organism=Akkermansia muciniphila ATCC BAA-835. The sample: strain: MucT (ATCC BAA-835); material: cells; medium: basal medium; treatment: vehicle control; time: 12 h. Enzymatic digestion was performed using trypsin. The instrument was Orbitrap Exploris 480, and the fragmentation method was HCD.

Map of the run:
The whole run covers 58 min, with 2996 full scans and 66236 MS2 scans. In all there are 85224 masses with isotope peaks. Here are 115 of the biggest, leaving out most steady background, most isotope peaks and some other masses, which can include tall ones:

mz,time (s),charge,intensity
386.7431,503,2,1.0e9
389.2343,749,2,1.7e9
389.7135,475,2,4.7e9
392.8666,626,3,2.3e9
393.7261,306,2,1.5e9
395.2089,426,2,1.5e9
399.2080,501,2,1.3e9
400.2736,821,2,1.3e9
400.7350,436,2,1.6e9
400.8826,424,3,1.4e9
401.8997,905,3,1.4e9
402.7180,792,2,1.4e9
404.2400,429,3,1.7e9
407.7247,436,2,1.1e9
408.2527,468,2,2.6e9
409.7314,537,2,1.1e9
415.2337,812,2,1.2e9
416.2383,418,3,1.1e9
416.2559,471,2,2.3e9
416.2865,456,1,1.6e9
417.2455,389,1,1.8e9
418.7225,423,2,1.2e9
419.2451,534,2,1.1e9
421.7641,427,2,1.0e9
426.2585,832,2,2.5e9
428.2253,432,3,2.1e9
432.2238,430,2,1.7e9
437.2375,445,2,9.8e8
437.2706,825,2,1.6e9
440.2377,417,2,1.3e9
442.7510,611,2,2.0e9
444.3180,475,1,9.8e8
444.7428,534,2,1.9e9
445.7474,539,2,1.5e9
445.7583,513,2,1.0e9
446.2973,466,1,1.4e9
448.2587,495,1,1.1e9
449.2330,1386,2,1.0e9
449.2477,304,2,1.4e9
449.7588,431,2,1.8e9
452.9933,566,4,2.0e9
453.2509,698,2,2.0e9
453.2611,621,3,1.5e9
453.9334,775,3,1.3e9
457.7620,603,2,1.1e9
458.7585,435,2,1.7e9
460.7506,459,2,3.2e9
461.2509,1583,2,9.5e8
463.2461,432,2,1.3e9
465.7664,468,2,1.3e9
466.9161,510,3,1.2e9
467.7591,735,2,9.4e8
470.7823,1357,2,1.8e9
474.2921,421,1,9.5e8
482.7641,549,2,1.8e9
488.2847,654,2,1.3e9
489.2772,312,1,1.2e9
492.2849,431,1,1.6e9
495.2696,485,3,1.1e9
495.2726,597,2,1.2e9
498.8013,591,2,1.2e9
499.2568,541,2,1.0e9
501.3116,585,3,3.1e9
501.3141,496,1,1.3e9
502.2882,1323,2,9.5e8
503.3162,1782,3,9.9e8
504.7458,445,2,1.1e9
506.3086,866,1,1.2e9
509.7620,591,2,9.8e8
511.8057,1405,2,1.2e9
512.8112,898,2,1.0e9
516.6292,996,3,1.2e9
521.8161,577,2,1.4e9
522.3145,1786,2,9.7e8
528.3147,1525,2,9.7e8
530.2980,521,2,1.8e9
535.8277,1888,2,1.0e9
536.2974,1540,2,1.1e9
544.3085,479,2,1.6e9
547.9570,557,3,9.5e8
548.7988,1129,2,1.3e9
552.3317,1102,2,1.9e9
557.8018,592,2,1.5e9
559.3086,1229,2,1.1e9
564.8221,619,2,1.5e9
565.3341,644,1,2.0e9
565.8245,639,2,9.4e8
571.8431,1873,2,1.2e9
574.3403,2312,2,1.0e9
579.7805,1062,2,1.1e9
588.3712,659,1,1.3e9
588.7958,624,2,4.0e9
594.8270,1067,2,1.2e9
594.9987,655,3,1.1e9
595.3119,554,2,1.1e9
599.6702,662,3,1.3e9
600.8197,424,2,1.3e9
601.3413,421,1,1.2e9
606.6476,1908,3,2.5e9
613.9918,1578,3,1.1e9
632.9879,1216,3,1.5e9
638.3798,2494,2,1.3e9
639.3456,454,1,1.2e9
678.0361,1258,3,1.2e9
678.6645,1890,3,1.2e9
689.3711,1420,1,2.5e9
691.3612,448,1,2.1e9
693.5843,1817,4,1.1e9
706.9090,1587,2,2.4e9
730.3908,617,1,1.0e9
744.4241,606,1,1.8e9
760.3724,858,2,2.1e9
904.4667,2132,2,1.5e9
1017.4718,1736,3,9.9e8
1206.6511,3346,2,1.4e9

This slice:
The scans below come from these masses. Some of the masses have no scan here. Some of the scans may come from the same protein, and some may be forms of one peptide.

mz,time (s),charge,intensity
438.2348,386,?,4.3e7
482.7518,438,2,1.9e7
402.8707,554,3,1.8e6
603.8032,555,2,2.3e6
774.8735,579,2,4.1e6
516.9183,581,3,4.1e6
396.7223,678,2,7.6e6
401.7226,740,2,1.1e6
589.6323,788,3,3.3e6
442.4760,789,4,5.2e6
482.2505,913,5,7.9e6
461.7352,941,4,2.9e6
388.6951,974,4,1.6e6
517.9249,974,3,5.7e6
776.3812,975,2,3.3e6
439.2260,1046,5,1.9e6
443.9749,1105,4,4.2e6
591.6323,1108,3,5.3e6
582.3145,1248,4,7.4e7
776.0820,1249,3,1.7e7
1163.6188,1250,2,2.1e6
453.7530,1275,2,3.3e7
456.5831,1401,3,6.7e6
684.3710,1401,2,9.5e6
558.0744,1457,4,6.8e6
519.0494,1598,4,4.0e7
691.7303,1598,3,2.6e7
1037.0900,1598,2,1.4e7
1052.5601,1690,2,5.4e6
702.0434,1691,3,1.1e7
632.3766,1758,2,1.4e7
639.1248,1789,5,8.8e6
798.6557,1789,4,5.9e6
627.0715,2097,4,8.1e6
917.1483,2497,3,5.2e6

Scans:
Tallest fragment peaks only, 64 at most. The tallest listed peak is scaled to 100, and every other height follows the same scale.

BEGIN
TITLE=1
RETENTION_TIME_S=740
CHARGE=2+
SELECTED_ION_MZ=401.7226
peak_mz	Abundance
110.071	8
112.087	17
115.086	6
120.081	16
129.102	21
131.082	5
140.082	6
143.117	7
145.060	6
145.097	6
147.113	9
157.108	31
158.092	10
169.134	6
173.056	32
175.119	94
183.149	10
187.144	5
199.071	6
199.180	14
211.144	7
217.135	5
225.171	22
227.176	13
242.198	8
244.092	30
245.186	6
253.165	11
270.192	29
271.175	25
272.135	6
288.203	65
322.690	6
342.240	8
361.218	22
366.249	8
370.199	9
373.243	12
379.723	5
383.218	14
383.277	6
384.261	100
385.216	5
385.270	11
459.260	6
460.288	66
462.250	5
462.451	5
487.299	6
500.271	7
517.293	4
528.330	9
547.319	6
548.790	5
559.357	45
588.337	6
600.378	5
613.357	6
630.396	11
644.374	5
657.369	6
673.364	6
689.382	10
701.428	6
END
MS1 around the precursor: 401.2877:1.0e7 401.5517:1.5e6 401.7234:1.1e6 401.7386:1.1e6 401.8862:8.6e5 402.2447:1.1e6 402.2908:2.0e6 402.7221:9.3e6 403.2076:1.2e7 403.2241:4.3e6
Assignments:
175.119 → y_1
361.218 → y_3
460.288 → y_4
559.357 → y_5
630.396 → y_6
173.056 → b_2
244.092 → b_3
157.108 → y_1-H2O
158.092 → y_1-NH3
271.175 → y_5-H2O++
145.060 → a_2
112.087 → immonium R-NH3
Candidates:
- DGAVVSVR - 90%

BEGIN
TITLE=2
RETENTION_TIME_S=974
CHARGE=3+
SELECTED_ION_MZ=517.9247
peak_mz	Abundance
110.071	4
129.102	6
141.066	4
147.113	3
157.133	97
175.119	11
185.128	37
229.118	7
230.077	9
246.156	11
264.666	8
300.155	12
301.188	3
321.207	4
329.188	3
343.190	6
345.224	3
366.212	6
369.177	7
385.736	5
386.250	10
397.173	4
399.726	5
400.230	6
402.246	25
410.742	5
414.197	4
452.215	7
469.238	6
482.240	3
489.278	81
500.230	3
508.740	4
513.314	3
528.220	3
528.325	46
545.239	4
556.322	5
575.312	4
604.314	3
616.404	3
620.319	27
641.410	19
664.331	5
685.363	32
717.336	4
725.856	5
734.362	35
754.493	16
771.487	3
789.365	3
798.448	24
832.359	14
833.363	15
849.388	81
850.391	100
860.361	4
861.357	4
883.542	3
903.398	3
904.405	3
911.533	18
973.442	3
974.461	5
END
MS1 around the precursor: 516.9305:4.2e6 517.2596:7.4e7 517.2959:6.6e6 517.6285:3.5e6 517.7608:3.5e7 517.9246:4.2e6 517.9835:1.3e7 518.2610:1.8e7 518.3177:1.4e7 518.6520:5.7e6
Assignments:
147.113 → y_1
301.188 → y_3
664.331 → y_6
604.314 → y_11++
725.856 → y_14++
789.365 → b_8
129.102 → y_1-H2O
141.066 → b_2-H2O
110.071 → immonium H
Candidates:
- TGDAHLGHVFTDGPK - 90%
Looks chimeric with: ALDNMSGVAR (2+, m/z 517.26): y_1 175.119, b_2 185.128, y_2 246.156, b_3 300.155, y_3 345.224, y_4 402.246, b_4 414.197, y_5 489.278, b_5 545.239, y_6 620.319, y_7 734.362, y_8 849.388

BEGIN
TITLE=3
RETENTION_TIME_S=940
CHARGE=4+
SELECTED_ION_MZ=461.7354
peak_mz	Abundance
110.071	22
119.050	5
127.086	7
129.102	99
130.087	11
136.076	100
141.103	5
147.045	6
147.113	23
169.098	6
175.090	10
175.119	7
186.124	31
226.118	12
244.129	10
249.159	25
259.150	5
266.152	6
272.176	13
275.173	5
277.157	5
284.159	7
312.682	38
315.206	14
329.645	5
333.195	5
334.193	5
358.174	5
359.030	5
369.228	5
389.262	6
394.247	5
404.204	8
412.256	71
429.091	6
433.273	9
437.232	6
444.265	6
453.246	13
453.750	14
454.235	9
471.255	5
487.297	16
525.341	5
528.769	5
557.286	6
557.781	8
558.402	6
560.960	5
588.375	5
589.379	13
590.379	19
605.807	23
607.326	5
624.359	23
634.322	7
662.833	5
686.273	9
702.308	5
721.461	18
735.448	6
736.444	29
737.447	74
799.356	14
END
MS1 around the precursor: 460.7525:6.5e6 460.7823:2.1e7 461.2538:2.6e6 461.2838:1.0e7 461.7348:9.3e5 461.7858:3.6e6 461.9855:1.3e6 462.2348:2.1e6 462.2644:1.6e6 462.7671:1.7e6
Assignments:
147.113 → y_1
315.206 → y_3
412.256 → y_4
525.341 → y_5
528.769 → y_9++
557.286 → y_10++
605.807 → y_11++
404.204 → y_11+++
662.833 → y_12++
560.960 → y_15+++
277.157 → b_2
634.322 → b_5
129.102 → y_1-H2O
130.087 → y_1-NH3
394.247 → y_4-H2O
249.159 → a_2
266.152 → int(PPA)
358.174 → int(DKN)
471.255 → int(LDKN)
686.273 → int(PGGYC(+71.04)H)
110.071 → immonium H
136.076 → immonium Y
Candidates:
- YLDKNPGGYC(+71.04)HIPPAK - 70%
- anything else - 30%

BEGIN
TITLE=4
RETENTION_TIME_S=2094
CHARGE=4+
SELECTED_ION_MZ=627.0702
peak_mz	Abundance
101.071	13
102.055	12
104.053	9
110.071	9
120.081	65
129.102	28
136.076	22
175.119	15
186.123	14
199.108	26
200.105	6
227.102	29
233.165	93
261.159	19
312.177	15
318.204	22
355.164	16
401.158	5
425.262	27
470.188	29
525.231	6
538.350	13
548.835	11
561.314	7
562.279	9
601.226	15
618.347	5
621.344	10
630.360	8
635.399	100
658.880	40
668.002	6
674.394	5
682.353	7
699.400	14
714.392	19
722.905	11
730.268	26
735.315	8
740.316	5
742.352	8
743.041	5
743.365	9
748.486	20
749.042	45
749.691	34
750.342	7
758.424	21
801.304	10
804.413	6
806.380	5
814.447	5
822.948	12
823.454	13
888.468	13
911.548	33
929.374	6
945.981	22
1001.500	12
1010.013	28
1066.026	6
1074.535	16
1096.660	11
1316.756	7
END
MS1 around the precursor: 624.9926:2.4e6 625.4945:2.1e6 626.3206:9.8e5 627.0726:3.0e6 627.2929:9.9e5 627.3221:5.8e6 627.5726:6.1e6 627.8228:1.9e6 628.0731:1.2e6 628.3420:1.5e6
Assignments:
175.119 → y_1
312.177 → y_2
425.262 → y_3
538.350 → y_4
635.399 → y_5
318.204 → y_5++
748.486 → y_6
911.548 → y_7
1096.660 → y_9
548.835 → y_9++
630.360 → y_10++
1316.756 → y_11
658.880 → y_11++
722.905 → y_12++
758.424 → y_13++
822.948 → y_14++
888.468 → y_15++
945.981 → y_16++
1010.013 → y_17++
1074.535 → y_18++
749.042 → y_19+++
261.159 → b_2
714.392 → y_12-NH3++
1001.500 → y_17-NH3++
1066.026 → y_18-NH3++
233.165 → a_2
186.123 → int(GK)
199.108 → int(PE-CO)
200.105 → int(AQ)
227.102 → int(PE)
355.164 → int(PEQ)
470.188 → int(PEQD)
601.226 → int(PEQDM)
730.268 → int(PEQDME)
101.071 → immonium Q
102.055 → immonium E
104.053 → immonium M
110.071 → immonium H
120.081 → immonium F
136.076 → immonium Y
823.454 → y_14++ iso1
Candidates:
- FIPEQDMEAQGYGKYLPLLHR - 99%

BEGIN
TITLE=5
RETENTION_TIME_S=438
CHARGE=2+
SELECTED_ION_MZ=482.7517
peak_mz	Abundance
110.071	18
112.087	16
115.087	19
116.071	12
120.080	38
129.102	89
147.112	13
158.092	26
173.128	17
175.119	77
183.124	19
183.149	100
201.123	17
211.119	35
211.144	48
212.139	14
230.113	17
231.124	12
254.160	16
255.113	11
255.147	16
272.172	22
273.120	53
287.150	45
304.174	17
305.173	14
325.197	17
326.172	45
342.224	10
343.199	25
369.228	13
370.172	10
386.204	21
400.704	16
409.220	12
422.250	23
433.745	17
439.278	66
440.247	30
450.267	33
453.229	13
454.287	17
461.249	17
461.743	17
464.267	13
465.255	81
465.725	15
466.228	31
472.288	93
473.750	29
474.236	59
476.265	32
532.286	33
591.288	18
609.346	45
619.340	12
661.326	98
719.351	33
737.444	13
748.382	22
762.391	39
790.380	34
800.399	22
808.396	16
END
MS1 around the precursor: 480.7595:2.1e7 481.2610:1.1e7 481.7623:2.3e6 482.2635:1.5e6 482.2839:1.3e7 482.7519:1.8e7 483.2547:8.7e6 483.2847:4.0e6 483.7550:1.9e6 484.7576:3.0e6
Assignments:
175.119 → y_1
461.249 → y_4
231.124 → y_4++
532.286 → y_5
661.326 → y_6
409.220 → y_7++
304.174 → b_2
591.288 → b_5
719.351 → b_6
790.380 → b_7
158.092 → y_1-NH3
800.399 → y_7-NH3
400.704 → y_7-NH3++
287.150 → b_2-NH3
762.391 → a_7
473.750 → precursor-H2O++
474.236 → precursor-NH3++
112.087 → immonium R-NH3
120.080 → immonium F
Candidates:
- FREASQAR - 99%

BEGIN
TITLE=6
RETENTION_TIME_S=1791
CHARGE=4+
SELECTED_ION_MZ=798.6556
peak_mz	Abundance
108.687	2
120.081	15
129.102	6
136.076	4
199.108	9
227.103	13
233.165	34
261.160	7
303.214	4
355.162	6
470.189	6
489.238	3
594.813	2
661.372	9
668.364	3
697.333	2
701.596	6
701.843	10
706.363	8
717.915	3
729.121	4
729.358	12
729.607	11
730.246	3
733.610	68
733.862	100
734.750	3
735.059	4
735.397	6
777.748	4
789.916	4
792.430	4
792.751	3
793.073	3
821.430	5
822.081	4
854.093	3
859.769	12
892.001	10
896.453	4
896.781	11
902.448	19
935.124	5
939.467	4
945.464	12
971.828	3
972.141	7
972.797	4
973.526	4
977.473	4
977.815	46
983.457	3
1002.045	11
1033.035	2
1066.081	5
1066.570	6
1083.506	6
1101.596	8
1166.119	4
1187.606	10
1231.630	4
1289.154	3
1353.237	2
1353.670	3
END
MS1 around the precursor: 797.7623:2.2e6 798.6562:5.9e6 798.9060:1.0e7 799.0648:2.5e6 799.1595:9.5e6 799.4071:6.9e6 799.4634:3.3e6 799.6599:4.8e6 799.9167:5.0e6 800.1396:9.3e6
Against scan 4, the neutral mass is about 686.34 Da heavier. The peaks in common include scan 4's b_2. Shifted by that mass, divided by the ion's charge: that scan's y_5++ to 661.372 (y_11++ here), y_9++ to 892.001 (y_15++ here), y_10++ to 973.526 (y_16++ here), y_11++ to 1002.045 (y_17++ here), y_12++ to 1066.081 (y_18++ here).
Assignments:
303.214 → y_2
661.372 → y_11++
717.915 → y_12++
892.001 → y_15++
973.526 → y_16++
1002.045 → y_17++
668.364 → y_17+++
1066.081 → y_18++
1101.596 → y_19++
1166.119 → y_20++
777.748 → y_20+++
1231.630 → y_21++
821.430 → y_21+++
1289.154 → y_22++
859.769 → y_22+++
902.448 → y_23+++
945.464 → y_24+++
977.815 → y_25+++
261.160 → b_2
129.102 → y_1-H2O
233.165 → a_2
355.162 → int(PEQ)
470.189 → int(PEQD)
120.081 → immonium F
136.076 → immonium Y
Candidates:
- FIPEQDMEAQGYGKYLPLLHREGTDRK - 99%

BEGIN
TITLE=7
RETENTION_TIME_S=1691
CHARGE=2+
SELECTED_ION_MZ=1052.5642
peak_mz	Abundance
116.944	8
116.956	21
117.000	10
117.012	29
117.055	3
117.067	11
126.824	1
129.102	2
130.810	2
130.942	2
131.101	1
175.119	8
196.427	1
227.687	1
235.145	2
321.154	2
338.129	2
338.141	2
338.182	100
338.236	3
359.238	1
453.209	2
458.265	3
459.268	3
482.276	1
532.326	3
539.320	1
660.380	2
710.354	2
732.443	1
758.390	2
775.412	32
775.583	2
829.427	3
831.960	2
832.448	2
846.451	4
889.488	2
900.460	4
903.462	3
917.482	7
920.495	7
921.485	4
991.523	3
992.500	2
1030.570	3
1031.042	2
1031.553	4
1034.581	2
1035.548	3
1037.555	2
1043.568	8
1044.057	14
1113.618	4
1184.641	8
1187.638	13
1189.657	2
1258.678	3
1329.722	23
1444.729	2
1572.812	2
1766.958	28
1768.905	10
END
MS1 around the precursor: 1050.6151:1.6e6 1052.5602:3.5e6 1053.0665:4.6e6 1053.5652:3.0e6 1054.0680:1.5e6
Assignments:
175.119 → y_1
338.182 → y_2
453.209 → y_3
710.354 → y_6
920.495 → y_8
991.523 → y_9
1187.638 → y_11
1258.678 → y_12
1329.722 → y_13
1444.729 → y_14
1572.812 → y_15
921.485 → y_17++
532.326 → b_4
660.380 → b_5
775.412 → b_6
846.451 → b_7
917.482 → b_8
1113.618 → b_10
1184.641 → b_11
1766.958 → b_17
321.154 → y_2-NH3
903.462 → y_8-NH3
758.390 → b_6-NH3
829.427 → b_7-NH3
900.460 → b_8-NH3
235.145 → a_2
889.488 → a_8
1043.568 → precursor-H2O++
1044.057 → precursor-NH3++
Candidates:
- YVIRQDAAPVAPISGIDYR - 99%

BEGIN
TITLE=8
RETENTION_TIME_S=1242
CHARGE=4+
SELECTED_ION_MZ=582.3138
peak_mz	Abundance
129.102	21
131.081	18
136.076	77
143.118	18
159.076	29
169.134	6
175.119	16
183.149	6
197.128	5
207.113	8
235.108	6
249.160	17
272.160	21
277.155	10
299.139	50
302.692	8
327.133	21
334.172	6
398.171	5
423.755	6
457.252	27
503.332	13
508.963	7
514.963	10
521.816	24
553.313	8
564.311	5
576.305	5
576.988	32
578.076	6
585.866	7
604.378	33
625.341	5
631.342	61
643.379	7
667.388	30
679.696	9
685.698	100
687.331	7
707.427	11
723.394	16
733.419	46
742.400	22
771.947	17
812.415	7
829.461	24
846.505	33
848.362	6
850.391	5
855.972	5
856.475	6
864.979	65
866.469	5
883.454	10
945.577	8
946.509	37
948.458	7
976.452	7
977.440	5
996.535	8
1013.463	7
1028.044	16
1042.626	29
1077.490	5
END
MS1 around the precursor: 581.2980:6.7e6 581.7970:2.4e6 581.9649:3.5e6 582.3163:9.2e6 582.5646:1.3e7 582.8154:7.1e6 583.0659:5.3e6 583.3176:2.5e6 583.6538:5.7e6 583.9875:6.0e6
Assignments:
175.119 → y_1
503.332 → y_4
604.378 → y_5
302.692 → y_5++
733.419 → y_6
846.505 → y_7
423.755 → y_7++
945.577 → y_8
1042.626 → y_9
521.816 → y_9++
585.866 → y_10++
643.379 → y_11++
707.427 → y_12++
771.947 → y_13++
514.963 → y_13+++
829.461 → y_14++
553.313 → y_14+++
864.979 → y_15++
576.988 → y_15+++
946.509 → y_16++
631.342 → y_16+++
1028.044 → y_17++
685.698 → y_17+++
723.394 → y_18+++
742.400 → y_19+++
159.076 → b_2
272.160 → b_3
855.972 → y_15-H2O++
856.475 → y_15-NH3++
131.081 → a_2
169.134 → int(PV-CO)
197.128 → int(PV)
207.113 → int(YA-CO)
235.108 → int(YA)
249.160 → int(IY-CO)
277.155 → int(IY)
299.139 → int(YY-CO)
327.133 → int(YY)
398.171 → int(YYA)
136.076 → immonium Y
Candidates:
- TGIYYADEKDKPVIETSLKR - 99%

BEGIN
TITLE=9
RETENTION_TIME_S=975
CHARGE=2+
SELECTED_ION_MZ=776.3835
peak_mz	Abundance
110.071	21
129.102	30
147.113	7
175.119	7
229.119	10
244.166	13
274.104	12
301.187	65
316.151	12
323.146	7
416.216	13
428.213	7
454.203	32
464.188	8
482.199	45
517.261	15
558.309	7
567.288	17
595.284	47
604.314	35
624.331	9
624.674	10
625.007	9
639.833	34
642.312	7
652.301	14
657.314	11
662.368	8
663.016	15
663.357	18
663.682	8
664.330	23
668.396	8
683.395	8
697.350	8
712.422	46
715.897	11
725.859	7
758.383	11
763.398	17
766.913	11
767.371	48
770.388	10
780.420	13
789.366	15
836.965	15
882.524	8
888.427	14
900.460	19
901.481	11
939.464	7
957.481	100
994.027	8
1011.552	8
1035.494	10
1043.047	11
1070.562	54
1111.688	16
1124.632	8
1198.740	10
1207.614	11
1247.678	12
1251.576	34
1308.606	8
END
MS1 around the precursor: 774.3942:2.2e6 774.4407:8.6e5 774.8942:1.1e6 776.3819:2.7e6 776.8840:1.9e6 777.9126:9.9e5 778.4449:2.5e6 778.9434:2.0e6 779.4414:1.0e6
The same neutral mass as scan 2, in a different charge state and at about the same time. The peaks in common include that scan's b_8, y_1, y_3, y_6, y_11++ and y_14++.
Assignments:
147.113 → y_1
244.166 → y_2
301.187 → y_3
416.216 → y_4
517.261 → y_5
664.330 → y_6
763.398 → y_7
900.460 → y_8
957.481 → y_9
1070.562 → y_10
1207.614 → y_11
604.314 → y_11++
639.833 → y_12++
697.350 → y_13++
725.859 → y_14++
274.104 → b_3
482.199 → b_5
595.284 → b_6
652.301 → b_7
789.366 → b_8
888.427 → b_9
1035.494 → b_10
1251.576 → b_12
1308.606 → b_13
129.102 → y_1-H2O
939.464 → y_9-H2O
464.188 → b_5-H2O
454.203 → a_5
567.288 → a_6
767.371 → precursor-H2O++
110.071 → immonium H
Candidates:
- TGDAHLGHVFTDGPK - 99%

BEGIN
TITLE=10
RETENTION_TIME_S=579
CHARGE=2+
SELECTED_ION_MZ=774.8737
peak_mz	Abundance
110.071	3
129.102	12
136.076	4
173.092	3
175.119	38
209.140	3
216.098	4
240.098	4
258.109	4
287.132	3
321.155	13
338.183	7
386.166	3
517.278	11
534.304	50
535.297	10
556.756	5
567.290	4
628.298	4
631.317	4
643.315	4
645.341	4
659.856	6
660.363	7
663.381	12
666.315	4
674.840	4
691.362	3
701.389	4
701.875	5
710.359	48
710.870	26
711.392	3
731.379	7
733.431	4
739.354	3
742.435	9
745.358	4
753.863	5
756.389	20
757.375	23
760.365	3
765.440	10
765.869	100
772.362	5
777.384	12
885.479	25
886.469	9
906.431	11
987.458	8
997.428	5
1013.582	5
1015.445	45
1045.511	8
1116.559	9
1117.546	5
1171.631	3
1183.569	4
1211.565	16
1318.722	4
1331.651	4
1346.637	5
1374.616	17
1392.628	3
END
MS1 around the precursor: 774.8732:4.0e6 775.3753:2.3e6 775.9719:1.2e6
Assignments:
175.119 → y_1
338.183 → y_2
534.304 → y_4
777.384 → y_6
906.431 → y_7
567.290 → y_9++
631.317 → y_10++
674.840 → y_11++
710.359 → y_12++
643.315 → b_6
772.362 → b_7
1015.445 → b_9
556.756 → b_10++
1211.565 → b_11
1374.616 → b_12
321.155 → y_2-NH3
517.278 → y_4-NH3
645.341 → y_5-H2O
760.365 → y_6-NH3
1045.511 → y_8-NH3
1116.559 → y_9-NH3
1331.651 → y_11-NH3
666.315 → y_11-NH3++
997.428 → b_9-H2O
173.092 → a_2
1183.569 → a_11
1346.637 → a_12
765.869 → precursor-H2O++
216.098 → int(SQ)
136.076 → immonium Y
Candidates:
- EASQARENEPVYR - 99%

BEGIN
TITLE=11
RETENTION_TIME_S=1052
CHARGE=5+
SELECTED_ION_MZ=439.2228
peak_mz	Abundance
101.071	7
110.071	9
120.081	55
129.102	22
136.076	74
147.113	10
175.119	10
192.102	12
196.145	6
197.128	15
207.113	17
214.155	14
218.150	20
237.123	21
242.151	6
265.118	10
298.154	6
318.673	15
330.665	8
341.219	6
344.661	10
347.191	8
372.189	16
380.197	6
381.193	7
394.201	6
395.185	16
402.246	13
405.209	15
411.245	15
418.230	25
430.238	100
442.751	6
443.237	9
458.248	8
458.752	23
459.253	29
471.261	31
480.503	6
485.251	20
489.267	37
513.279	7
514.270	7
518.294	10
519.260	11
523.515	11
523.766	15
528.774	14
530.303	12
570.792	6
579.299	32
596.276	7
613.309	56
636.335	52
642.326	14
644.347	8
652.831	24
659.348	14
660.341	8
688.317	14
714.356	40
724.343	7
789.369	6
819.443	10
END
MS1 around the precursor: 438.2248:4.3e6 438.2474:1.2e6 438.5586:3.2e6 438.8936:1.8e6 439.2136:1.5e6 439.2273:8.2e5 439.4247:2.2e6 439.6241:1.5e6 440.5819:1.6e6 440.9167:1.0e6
Assignments:
175.119 → y_1
402.246 → y_4
530.303 → y_5
659.348 → y_6
442.751 → y_8++
471.261 → y_9++
528.774 → y_10++
579.299 → y_11++
652.831 → y_12++
514.270 → y_14+++
789.369 → b_8
395.185 → b_8++
513.279 → y_5-NH3
642.326 → y_6-NH3
485.251 → int(HVFT)
101.071 → immonium Q
110.071 → immonium H
120.081 → immonium F
Candidates:
- TGDAHLGHVFTDGPKEQGGLR - 99%
Looks chimeric with: QLFAAEAK (2+, m/z 439.24): y_1 147.113, y_2 218.150, b_2 242.151, y_3 347.191, y_4 418.230, y_5 489.267, y_6 636.335

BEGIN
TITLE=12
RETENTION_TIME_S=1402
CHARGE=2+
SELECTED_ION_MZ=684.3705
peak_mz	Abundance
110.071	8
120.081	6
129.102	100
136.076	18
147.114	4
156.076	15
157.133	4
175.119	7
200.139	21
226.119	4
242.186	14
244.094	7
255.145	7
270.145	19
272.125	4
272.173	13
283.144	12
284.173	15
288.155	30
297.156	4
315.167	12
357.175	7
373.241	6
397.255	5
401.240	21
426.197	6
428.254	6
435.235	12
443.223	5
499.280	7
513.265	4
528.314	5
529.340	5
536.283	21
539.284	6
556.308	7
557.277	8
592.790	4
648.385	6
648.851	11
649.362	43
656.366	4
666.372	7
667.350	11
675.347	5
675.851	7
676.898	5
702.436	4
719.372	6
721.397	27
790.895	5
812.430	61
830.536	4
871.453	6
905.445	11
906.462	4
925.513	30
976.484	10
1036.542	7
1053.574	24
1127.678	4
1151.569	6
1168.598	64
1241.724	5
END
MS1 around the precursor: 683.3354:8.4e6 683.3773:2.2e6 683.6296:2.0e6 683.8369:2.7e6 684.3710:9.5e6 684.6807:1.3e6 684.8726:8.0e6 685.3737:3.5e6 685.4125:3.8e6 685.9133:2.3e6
Assignments:
175.119 → y_1
272.173 → y_2
435.235 → y_3
536.283 → y_4
649.362 → y_5
812.430 → y_6
925.513 → y_7
1053.574 → y_8
1168.598 → y_9
648.851 → y_10++
200.139 → b_2
315.167 → b_3
443.223 → b_4
556.308 → b_5
719.372 → b_6
255.145 → y_2-NH3
1036.542 → y_8-NH3
1151.569 → y_9-NH3
297.156 → b_3-H2O
426.197 → b_4-NH3
539.284 → b_5-NH3
270.145 → b_5-NH3++
528.314 → a_5
675.851 → precursor-NH3++
244.094 → int(DQ)
357.175 → int(DQL)
136.076 → immonium Y
Candidates:
- AKDQLYLTYPR - 99%

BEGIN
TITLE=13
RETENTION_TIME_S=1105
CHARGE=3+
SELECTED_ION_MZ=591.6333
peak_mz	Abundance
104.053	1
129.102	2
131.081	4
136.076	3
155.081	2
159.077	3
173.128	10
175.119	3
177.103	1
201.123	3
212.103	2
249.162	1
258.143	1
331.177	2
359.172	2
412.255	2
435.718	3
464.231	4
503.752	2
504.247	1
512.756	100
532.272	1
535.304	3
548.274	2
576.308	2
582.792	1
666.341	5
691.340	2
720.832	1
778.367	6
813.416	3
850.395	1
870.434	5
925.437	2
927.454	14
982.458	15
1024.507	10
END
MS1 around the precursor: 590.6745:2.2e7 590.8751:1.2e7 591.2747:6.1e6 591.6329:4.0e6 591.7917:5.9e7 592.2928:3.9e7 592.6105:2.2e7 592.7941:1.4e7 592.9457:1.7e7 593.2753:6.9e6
Assignments:
412.255 → y_4
778.367 → b_14++
129.102 → y_1-H2O
201.123 → y_2-NH3
720.832 → b_13-H2O++
249.162 → a_2
136.076 → immonium Y
Candidates:
- YLDKNPGGYCHIPPAK - 60%
- anything else - 40%
Looks chimeric with: SAPGGFMTMKR (2+, m/z 591.79): b_2 159.077, y_1 175.119, y_4 535.304, y_5 666.341, y_6 813.416, y_7 870.434, y_8 927.454, y_9 1024.507

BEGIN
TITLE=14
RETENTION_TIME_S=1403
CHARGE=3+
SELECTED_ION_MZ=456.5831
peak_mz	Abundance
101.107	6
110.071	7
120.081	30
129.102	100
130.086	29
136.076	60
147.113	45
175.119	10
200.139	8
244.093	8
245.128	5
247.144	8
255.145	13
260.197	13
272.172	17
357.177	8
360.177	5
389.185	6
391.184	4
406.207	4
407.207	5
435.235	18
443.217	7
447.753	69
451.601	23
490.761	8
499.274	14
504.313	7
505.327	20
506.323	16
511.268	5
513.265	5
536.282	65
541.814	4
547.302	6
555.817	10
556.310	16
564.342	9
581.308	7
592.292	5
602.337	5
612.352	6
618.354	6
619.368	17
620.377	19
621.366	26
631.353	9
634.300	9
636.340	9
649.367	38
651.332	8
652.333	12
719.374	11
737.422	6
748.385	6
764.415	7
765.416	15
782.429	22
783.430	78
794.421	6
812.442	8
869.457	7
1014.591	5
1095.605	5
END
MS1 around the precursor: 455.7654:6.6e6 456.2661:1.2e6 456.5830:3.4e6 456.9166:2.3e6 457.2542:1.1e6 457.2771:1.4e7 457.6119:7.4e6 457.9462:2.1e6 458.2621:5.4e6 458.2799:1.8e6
Same neutral mass as scan 12, at another charge and at about the same time. Shared peaks include that scan's b_2, b_5, b_6, y_1, y_2, y_3, y_4 and y_5.
Assignments:
175.119 → y_1
272.172 → y_2
435.235 → y_3
536.282 → y_4
649.367 → y_5
200.139 → b_2
556.310 → b_5
719.374 → b_6
255.145 → y_2-NH3
631.353 → y_5-H2O
794.421 → y_6-H2O
357.177 → int(DQL)
101.107 → immonium K
136.076 → immonium Y
Candidates:
- AKDQLYLTYPR - 99%

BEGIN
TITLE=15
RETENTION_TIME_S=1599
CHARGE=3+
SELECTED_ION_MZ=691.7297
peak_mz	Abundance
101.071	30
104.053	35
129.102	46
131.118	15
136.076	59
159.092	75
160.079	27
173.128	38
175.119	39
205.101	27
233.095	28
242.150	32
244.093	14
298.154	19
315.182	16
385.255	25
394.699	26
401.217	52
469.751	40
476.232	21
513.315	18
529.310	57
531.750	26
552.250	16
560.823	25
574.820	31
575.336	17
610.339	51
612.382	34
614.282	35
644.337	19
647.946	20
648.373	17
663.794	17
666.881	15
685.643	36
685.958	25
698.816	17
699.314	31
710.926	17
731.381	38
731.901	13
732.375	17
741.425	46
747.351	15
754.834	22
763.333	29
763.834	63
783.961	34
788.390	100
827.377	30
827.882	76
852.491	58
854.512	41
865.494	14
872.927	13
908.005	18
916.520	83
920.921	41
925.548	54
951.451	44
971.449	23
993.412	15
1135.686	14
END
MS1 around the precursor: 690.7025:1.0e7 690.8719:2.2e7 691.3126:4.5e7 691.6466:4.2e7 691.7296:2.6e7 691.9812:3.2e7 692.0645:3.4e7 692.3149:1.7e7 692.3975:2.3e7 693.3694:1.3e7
Assignments:
175.119 → y_1
385.255 → y_3
513.315 → y_4
612.382 → y_5
741.425 → y_6
854.512 → y_7
925.548 → y_8
1135.686 → y_10
783.961 → y_13++
852.491 → y_14++
916.520 → y_15++
242.150 → b_2
469.751 → b_7++
574.820 → b_9++
610.339 → b_10++
666.881 → b_11++
908.005 → y_15-NH3++
101.071 → immonium Q
Candidates:
- LQQHFRQPLAIEVQPLR - 99%
Looks chimeric with: MTWKEAMDQYGSDKPER (3+, m/z 691.31): b_2 233.095, y_3 401.217, y_4 529.310, y_5 644.337, b_6 747.351, y_7 788.390, y_8 951.451, b_8 993.412

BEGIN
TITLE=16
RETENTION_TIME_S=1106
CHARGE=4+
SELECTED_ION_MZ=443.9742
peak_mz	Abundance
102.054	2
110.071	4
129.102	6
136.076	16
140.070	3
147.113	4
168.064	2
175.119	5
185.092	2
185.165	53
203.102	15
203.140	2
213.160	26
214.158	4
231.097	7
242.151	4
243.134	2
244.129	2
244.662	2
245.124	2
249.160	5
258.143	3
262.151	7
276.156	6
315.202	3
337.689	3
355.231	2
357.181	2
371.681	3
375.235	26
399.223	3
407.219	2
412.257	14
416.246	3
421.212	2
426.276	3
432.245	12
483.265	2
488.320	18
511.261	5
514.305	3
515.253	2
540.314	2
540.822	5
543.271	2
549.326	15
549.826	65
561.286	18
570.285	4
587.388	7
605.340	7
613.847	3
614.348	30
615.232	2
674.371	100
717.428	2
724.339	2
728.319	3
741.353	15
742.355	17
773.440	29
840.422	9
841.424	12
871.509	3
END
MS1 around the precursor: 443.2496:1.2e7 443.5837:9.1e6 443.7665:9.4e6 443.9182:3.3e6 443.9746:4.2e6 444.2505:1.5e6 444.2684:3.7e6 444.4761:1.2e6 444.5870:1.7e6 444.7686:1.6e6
Assignments:
147.113 → y_1
315.202 → y_3
412.257 → y_4
570.285 → y_11++
129.102 → y_1-H2O
357.181 → b_6-H2O++
249.160 → a_2
110.071 → immonium H
136.076 → immonium Y
Candidates:
- YLDKNPGGYCHIPPAK - 90%
Looks chimeric with: TEARGPEVILSR (3+, m/z 443.25): y_1 175.119, b_2 231.097, y_2 262.151, y_3 375.235, y_4 488.320, b_5 515.253, y_5 587.388, b_7 741.353, b_8 840.422

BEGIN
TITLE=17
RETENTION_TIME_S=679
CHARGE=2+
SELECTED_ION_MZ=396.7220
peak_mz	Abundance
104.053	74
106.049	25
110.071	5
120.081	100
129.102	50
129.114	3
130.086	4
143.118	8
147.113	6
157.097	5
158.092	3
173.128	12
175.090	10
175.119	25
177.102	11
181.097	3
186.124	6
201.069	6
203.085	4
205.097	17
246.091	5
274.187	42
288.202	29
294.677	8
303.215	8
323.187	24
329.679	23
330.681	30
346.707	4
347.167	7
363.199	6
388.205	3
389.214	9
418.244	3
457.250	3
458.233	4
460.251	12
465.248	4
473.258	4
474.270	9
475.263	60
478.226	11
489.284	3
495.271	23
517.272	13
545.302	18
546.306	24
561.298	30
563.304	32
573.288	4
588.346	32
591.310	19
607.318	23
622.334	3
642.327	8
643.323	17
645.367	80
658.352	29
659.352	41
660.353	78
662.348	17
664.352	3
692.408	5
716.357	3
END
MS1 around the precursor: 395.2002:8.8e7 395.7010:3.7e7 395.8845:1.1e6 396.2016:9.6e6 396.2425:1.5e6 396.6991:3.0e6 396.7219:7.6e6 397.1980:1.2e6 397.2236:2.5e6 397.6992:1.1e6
Assignments:
147.113 → y_1
303.215 → y_2
418.244 → y_3
475.263 → y_4
588.346 → y_5
294.677 → y_5++
645.367 → y_6
323.187 → y_6++
205.097 → b_2
129.102 → y_1-H2O
130.086 → y_1-NH3
457.250 → y_4-H2O
458.233 → y_4-NH3
177.102 → a_2
388.205 → precursor-NH3++
120.081 → immonium F
129.114 → immonium R
Candidates:
- FGLGDRK - 99%

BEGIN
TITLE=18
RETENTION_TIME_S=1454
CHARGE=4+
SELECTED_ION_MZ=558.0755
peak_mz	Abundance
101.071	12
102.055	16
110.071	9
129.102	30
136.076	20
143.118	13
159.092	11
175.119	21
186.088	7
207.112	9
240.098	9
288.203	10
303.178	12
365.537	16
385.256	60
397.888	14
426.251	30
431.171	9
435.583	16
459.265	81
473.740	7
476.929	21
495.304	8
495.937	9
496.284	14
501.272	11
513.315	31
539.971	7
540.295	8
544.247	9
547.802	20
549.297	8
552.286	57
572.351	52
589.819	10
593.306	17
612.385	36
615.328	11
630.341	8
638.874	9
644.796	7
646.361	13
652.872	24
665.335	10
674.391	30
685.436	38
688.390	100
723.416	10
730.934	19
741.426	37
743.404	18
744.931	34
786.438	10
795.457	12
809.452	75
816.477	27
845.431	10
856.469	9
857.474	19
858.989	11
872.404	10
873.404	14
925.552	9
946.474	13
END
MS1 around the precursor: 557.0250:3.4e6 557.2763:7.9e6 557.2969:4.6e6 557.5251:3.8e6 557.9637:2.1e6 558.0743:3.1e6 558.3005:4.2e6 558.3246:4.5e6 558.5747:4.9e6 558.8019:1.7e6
Relative to scan 15, this peptide measures about 156.11 Da heavier. Recurring here: that scan's y_1, y_3, y_4, y_5, y_6 and y_8. Moved by the same mass, divided by the ion's charge: scan 15's b_7++ to 547.802 (b_8++ here), b_9++ to 652.872 (b_10++ here), b_10++ to 688.390 (b_11++ here), b_11++ to 744.931 (b_12++ here).
Assignments:
175.119 → y_1
288.203 → y_2
385.256 → y_3
513.315 → y_4
612.385 → y_5
741.426 → y_6
925.552 → y_8
547.802 → b_8++
365.537 → b_8+++
397.888 → b_9+++
652.872 → b_10++
435.583 → b_10+++
688.390 → b_11++
459.265 → b_11+++
744.931 → b_12++
809.452 → b_13++
539.971 → b_13+++
858.989 → b_14++
495.304 → y_4-H2O
496.284 → y_4-NH3
723.416 → y_6-H2O
101.071 → immonium Q
102.055 → immonium E
110.071 → immonium H
Candidates:
- RLQQHFRQPLAIEVQPLR - 99%

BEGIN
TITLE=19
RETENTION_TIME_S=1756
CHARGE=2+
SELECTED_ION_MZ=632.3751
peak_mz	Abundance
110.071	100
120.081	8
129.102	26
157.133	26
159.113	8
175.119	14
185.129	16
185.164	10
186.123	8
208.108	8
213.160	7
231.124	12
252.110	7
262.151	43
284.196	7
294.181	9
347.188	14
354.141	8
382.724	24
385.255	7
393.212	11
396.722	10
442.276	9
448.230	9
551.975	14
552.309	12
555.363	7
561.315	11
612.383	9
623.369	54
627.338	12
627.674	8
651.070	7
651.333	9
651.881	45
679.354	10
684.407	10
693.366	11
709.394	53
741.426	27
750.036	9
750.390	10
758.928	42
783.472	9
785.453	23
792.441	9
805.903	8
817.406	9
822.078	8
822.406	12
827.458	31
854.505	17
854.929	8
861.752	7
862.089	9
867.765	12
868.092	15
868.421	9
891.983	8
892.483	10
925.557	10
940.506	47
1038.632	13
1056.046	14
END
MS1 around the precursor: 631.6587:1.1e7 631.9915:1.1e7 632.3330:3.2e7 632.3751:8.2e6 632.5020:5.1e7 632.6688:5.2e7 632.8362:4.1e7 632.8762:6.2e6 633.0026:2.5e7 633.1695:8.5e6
Compared with scan 15, the neutral mass is about 809.43 Da lighter. Shared peaks include scan 15's y_1, y_3, y_5, y_6 and y_7.
Assignments:
175.119 → y_1
385.255 → y_3
612.383 → y_5
741.426 → y_6
854.505 → y_7
1038.632 → y_9
208.108 → b_2-H2O
393.212 → b_4-NH3
623.369 → precursor-H2O++
Candidates:
- QPLAIEVQPLR - 99%
Looks chimeric with: VSPMDENHSIVEIAVPR (3+, m/z 631.66): y_4 442.276, y_5 555.363, y_6 684.407, y_7 783.472

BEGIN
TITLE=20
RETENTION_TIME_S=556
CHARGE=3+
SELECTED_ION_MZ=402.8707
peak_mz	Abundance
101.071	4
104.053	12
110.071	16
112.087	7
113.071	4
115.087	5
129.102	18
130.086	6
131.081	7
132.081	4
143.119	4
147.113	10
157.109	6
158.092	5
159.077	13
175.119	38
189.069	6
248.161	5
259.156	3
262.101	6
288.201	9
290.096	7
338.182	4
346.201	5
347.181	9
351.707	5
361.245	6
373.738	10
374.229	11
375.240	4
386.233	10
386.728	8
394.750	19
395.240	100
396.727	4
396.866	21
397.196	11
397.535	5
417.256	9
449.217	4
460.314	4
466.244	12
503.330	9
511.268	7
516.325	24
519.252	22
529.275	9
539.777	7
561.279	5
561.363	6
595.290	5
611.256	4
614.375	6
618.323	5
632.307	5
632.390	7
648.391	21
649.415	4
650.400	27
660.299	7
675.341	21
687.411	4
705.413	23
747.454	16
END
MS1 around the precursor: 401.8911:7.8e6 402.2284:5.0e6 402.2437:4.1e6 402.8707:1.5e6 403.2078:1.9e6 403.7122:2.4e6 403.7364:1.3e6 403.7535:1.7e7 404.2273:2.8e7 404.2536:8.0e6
Assignments:
175.119 → y_1
338.182 → y_2
466.244 → y_3
396.727 → y_6++
511.268 → y_8++
539.777 → y_9++
157.109 → y_1-H2O
449.217 → y_3-NH3
611.256 → b_6-NH3
101.071 → a_1
158.092 → a_2
396.866 → precursor-H2O+++
397.196 → precursor-NH3+++
112.087 → immonium R-NH3
Candidates:
- QGNDRGIQYR - 99%

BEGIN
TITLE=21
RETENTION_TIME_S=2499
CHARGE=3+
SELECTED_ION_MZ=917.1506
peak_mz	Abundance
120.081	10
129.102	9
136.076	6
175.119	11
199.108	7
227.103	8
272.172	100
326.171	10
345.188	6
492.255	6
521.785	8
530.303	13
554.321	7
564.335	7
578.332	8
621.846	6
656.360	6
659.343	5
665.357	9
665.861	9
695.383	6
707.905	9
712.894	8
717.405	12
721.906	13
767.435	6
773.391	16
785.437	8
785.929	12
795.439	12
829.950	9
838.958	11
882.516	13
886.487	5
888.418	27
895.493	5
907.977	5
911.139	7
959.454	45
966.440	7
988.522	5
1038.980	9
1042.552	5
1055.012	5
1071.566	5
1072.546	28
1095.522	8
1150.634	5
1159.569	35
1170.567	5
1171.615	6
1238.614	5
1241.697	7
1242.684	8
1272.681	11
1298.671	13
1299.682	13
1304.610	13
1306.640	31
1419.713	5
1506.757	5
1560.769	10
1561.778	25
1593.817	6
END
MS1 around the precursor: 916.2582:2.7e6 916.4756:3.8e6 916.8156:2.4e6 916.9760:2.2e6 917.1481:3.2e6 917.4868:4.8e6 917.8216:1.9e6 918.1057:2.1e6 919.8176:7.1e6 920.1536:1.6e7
Assignments:
175.119 → y_1
530.303 → y_5
659.343 → y_6
773.391 → y_7
888.418 → y_8
959.454 → y_9
1072.546 → y_10
1159.569 → y_11
1306.640 → y_12
1419.713 → y_13
1506.757 → y_14
345.188 → b_3
492.255 → b_4
717.405 → b_6
1042.552 → b_9
521.785 → b_9++
578.332 → b_10++
1242.684 → b_11
621.846 → b_11++
665.357 → b_12++
721.906 → b_13++
795.439 → b_14++
838.958 → b_15++
895.493 → b_16++
988.522 → b_18++
1071.566 → y_20-H2O++
656.360 → b_12-H2O++
712.894 → b_13-H2O++
829.950 → b_15-H2O++
886.487 → b_16-H2O++
911.139 → precursor-NH3+++
199.108 → int(PE-CO)
227.103 → int(PE)
326.171 → int(PEV)
120.081 → immonium F
665.861 → b_12++ iso1
Candidates:
- STRFPKPEVLSSLFSLADNEGANIR with an M+1 precursor - 99%

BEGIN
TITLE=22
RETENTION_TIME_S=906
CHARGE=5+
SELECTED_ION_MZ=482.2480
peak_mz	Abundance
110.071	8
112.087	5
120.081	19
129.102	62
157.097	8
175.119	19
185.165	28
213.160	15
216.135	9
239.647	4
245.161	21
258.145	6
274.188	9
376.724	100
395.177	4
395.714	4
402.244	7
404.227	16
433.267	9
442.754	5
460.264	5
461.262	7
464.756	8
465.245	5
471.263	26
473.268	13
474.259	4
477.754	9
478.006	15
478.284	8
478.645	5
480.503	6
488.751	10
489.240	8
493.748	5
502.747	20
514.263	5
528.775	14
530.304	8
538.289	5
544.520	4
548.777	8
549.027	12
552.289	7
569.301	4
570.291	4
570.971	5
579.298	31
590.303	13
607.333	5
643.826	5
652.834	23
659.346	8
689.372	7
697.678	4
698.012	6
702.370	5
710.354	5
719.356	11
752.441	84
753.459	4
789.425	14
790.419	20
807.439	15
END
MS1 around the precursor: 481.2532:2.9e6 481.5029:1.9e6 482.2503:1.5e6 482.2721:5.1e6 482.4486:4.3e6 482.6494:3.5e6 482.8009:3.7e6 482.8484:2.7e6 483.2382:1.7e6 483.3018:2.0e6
Relative to scan 11, this peptide measures about 215.13 Da heavier. Recurring here: scan 11's y_5, y_6, y_8++, y_9++, y_10++, y_11++, y_12++ and y_14+++. Shifted by that mass, divided by the ion's charge: scan 11's b_8++ to 502.747 (b_10++ here).
Assignments:
175.119 → y_1
402.244 → y_4
530.304 → y_5
659.346 → y_6
442.754 → y_8++
471.263 → y_9++
528.775 → y_10++
579.298 → y_11++
652.834 → y_12++
702.370 → y_13++
514.263 → y_14+++
570.971 → y_16+++
697.678 → y_20+++
216.135 → b_2
502.747 → b_10++
552.289 → b_11++
570.291 → y_11-H2O++
643.826 → y_12-H2O++
493.748 → b_10-H2O++
478.645 → precursor-H2O^5
110.071 → immonium H
112.087 → immonium R-NH3
120.081 → immonium F
698.012 → y_20+++ iso1
Candidates:
- SKTGDAHLGHVFTDGPKEQGGLR - 99%

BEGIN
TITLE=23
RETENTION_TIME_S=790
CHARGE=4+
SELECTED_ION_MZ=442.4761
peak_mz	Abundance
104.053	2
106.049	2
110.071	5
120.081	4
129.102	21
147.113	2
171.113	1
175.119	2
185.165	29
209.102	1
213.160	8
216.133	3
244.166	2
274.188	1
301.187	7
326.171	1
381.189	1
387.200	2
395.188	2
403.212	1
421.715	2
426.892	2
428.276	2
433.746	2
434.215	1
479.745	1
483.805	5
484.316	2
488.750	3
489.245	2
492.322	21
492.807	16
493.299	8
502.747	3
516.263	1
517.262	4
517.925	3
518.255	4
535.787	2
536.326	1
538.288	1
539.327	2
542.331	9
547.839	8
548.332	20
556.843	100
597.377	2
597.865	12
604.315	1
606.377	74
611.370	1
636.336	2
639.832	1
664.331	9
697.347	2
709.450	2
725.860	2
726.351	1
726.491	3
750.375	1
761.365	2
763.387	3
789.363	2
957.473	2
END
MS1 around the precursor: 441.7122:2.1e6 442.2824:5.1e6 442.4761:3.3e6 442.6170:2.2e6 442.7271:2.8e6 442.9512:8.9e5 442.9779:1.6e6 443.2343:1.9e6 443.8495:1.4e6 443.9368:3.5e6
Relative to scan 9, this peptide measures about 215.12 Da heavier. Recurring here: that scan's y_3, y_5, y_6, y_9, y_11++, y_12++, y_13++ and y_14++.
Assignments:
147.113 → y_1
244.166 → y_2
301.187 → y_3
517.262 → y_5
664.331 → y_6
957.473 → y_9
535.787 → y_10++
604.315 → y_11++
403.212 → y_11+++
639.832 → y_12++
426.892 → y_12+++
697.347 → y_13++
725.860 → y_14++
517.925 → y_15+++
216.133 → b_2
434.215 → b_9++
502.747 → b_10++
129.102 → y_1-H2O
110.071 → immonium H
120.081 → immonium F
518.255 → y_15+++ iso1
Candidates:
- SKTGDAHLGHVFTDGPK - 90%

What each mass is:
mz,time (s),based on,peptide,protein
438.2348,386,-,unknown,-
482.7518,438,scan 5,FREASQAR,msrB
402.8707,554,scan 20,QGNDRGIQYR,msrB
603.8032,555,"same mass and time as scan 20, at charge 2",QGNDRGIQYR,msrB
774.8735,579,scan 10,EASQARENEPVYR,msrB
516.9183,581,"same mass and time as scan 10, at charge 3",EASQARENEPVYR,msrB
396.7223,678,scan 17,FGLGDRK,ErfK/YbiS/YcfS/YnhG family protein (B2UMM7)
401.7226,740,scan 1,DGAVVSVR,ErfK/YbiS/YcfS/YnhG family protein (B2UMM7)
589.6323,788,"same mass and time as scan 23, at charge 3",SKTGDAHLGHVFTDGPK,msrB
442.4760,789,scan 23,SKTGDAHLGHVFTDGPK,msrB
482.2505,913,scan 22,SKTGDAHLGHVFTDGPKEQGGLR,msrB
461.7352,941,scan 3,YLDKNPGGYC(+71.04)HIPPAK (uncertain),"msrB, if the peptide is right"
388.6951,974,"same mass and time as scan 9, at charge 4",TGDAHLGHVFTDGPK,msrB
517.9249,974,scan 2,TGDAHLGHVFTDGPK,msrB
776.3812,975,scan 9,TGDAHLGHVFTDGPK,msrB
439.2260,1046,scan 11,TGDAHLGHVFTDGPKEQGGLR,msrB
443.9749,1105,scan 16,YLDKNPGGYCHIPPAK,msrB
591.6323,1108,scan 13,YLDKNPGGYCHIPPAK (uncertain),"msrB, if the peptide is right"
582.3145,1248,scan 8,TGIYYADEKDKPVIETSLKR,msrB
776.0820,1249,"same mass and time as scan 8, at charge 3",TGIYYADEKDKPVIETSLKR,msrB
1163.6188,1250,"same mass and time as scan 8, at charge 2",TGIYYADEKDKPVIETSLKR,msrB
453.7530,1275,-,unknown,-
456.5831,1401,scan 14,AKDQLYLTYPR,DNA 3'-5' helicase (B2UPY5)
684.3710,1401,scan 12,AKDQLYLTYPR,DNA 3'-5' helicase (B2UPY5)
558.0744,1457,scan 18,RLQQHFRQPLAIEVQPLR,msrB
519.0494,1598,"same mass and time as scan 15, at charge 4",LQQHFRQPLAIEVQPLR,msrB
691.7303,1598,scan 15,LQQHFRQPLAIEVQPLR,msrB
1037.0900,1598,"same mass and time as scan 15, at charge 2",LQQHFRQPLAIEVQPLR,msrB
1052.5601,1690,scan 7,YVIRQDAAPVAPISGIDYR,DNA 3'-5' helicase (B2UPY5)
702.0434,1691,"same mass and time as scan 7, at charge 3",YVIRQDAAPVAPISGIDYR,DNA 3'-5' helicase (B2UPY5)
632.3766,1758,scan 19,QPLAIEVQPLR,msrB
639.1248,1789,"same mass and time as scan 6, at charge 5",FIPEQDMEAQGYGKYLPLLHREGTDRK,msrB
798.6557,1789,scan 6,FIPEQDMEAQGYGKYLPLLHREGTDRK,msrB
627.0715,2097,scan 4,FIPEQDMEAQGYGKYLPLLHR,msrB
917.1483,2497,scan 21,STRFPKPEVLSSLFSLADNEGANIR with an M+1 precursor,DNA 3'-5' helicase (B2UPY5)

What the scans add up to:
- Scans 1 and 17: 2 peptides of ErfK/YbiS/YcfS/YnhG family protein (Amuc_1765, B2UMM7). These scans cover residues 41-48 and 71-77 of its 285 residues.
- Scans 2, 4, 5, 6, 8, 9, 10, 11, 15, 16, 18, 19, 20, 22 and 23: 14 peptides of Multifunctional fusion protein (msrB, B2UQK3). These scans cover residues 133-179, 191-221, 313-335 and 345-371 of its 375 residues. Scans 3 and 13 may belong here too.
- Scans 7, 12, 14 and 21: 3 peptides of DNA 3'-5' helicase (Amuc_0683, B2UPY5). These scans cover residues 5-23, 151-175 and 627-637 of its 669 residues.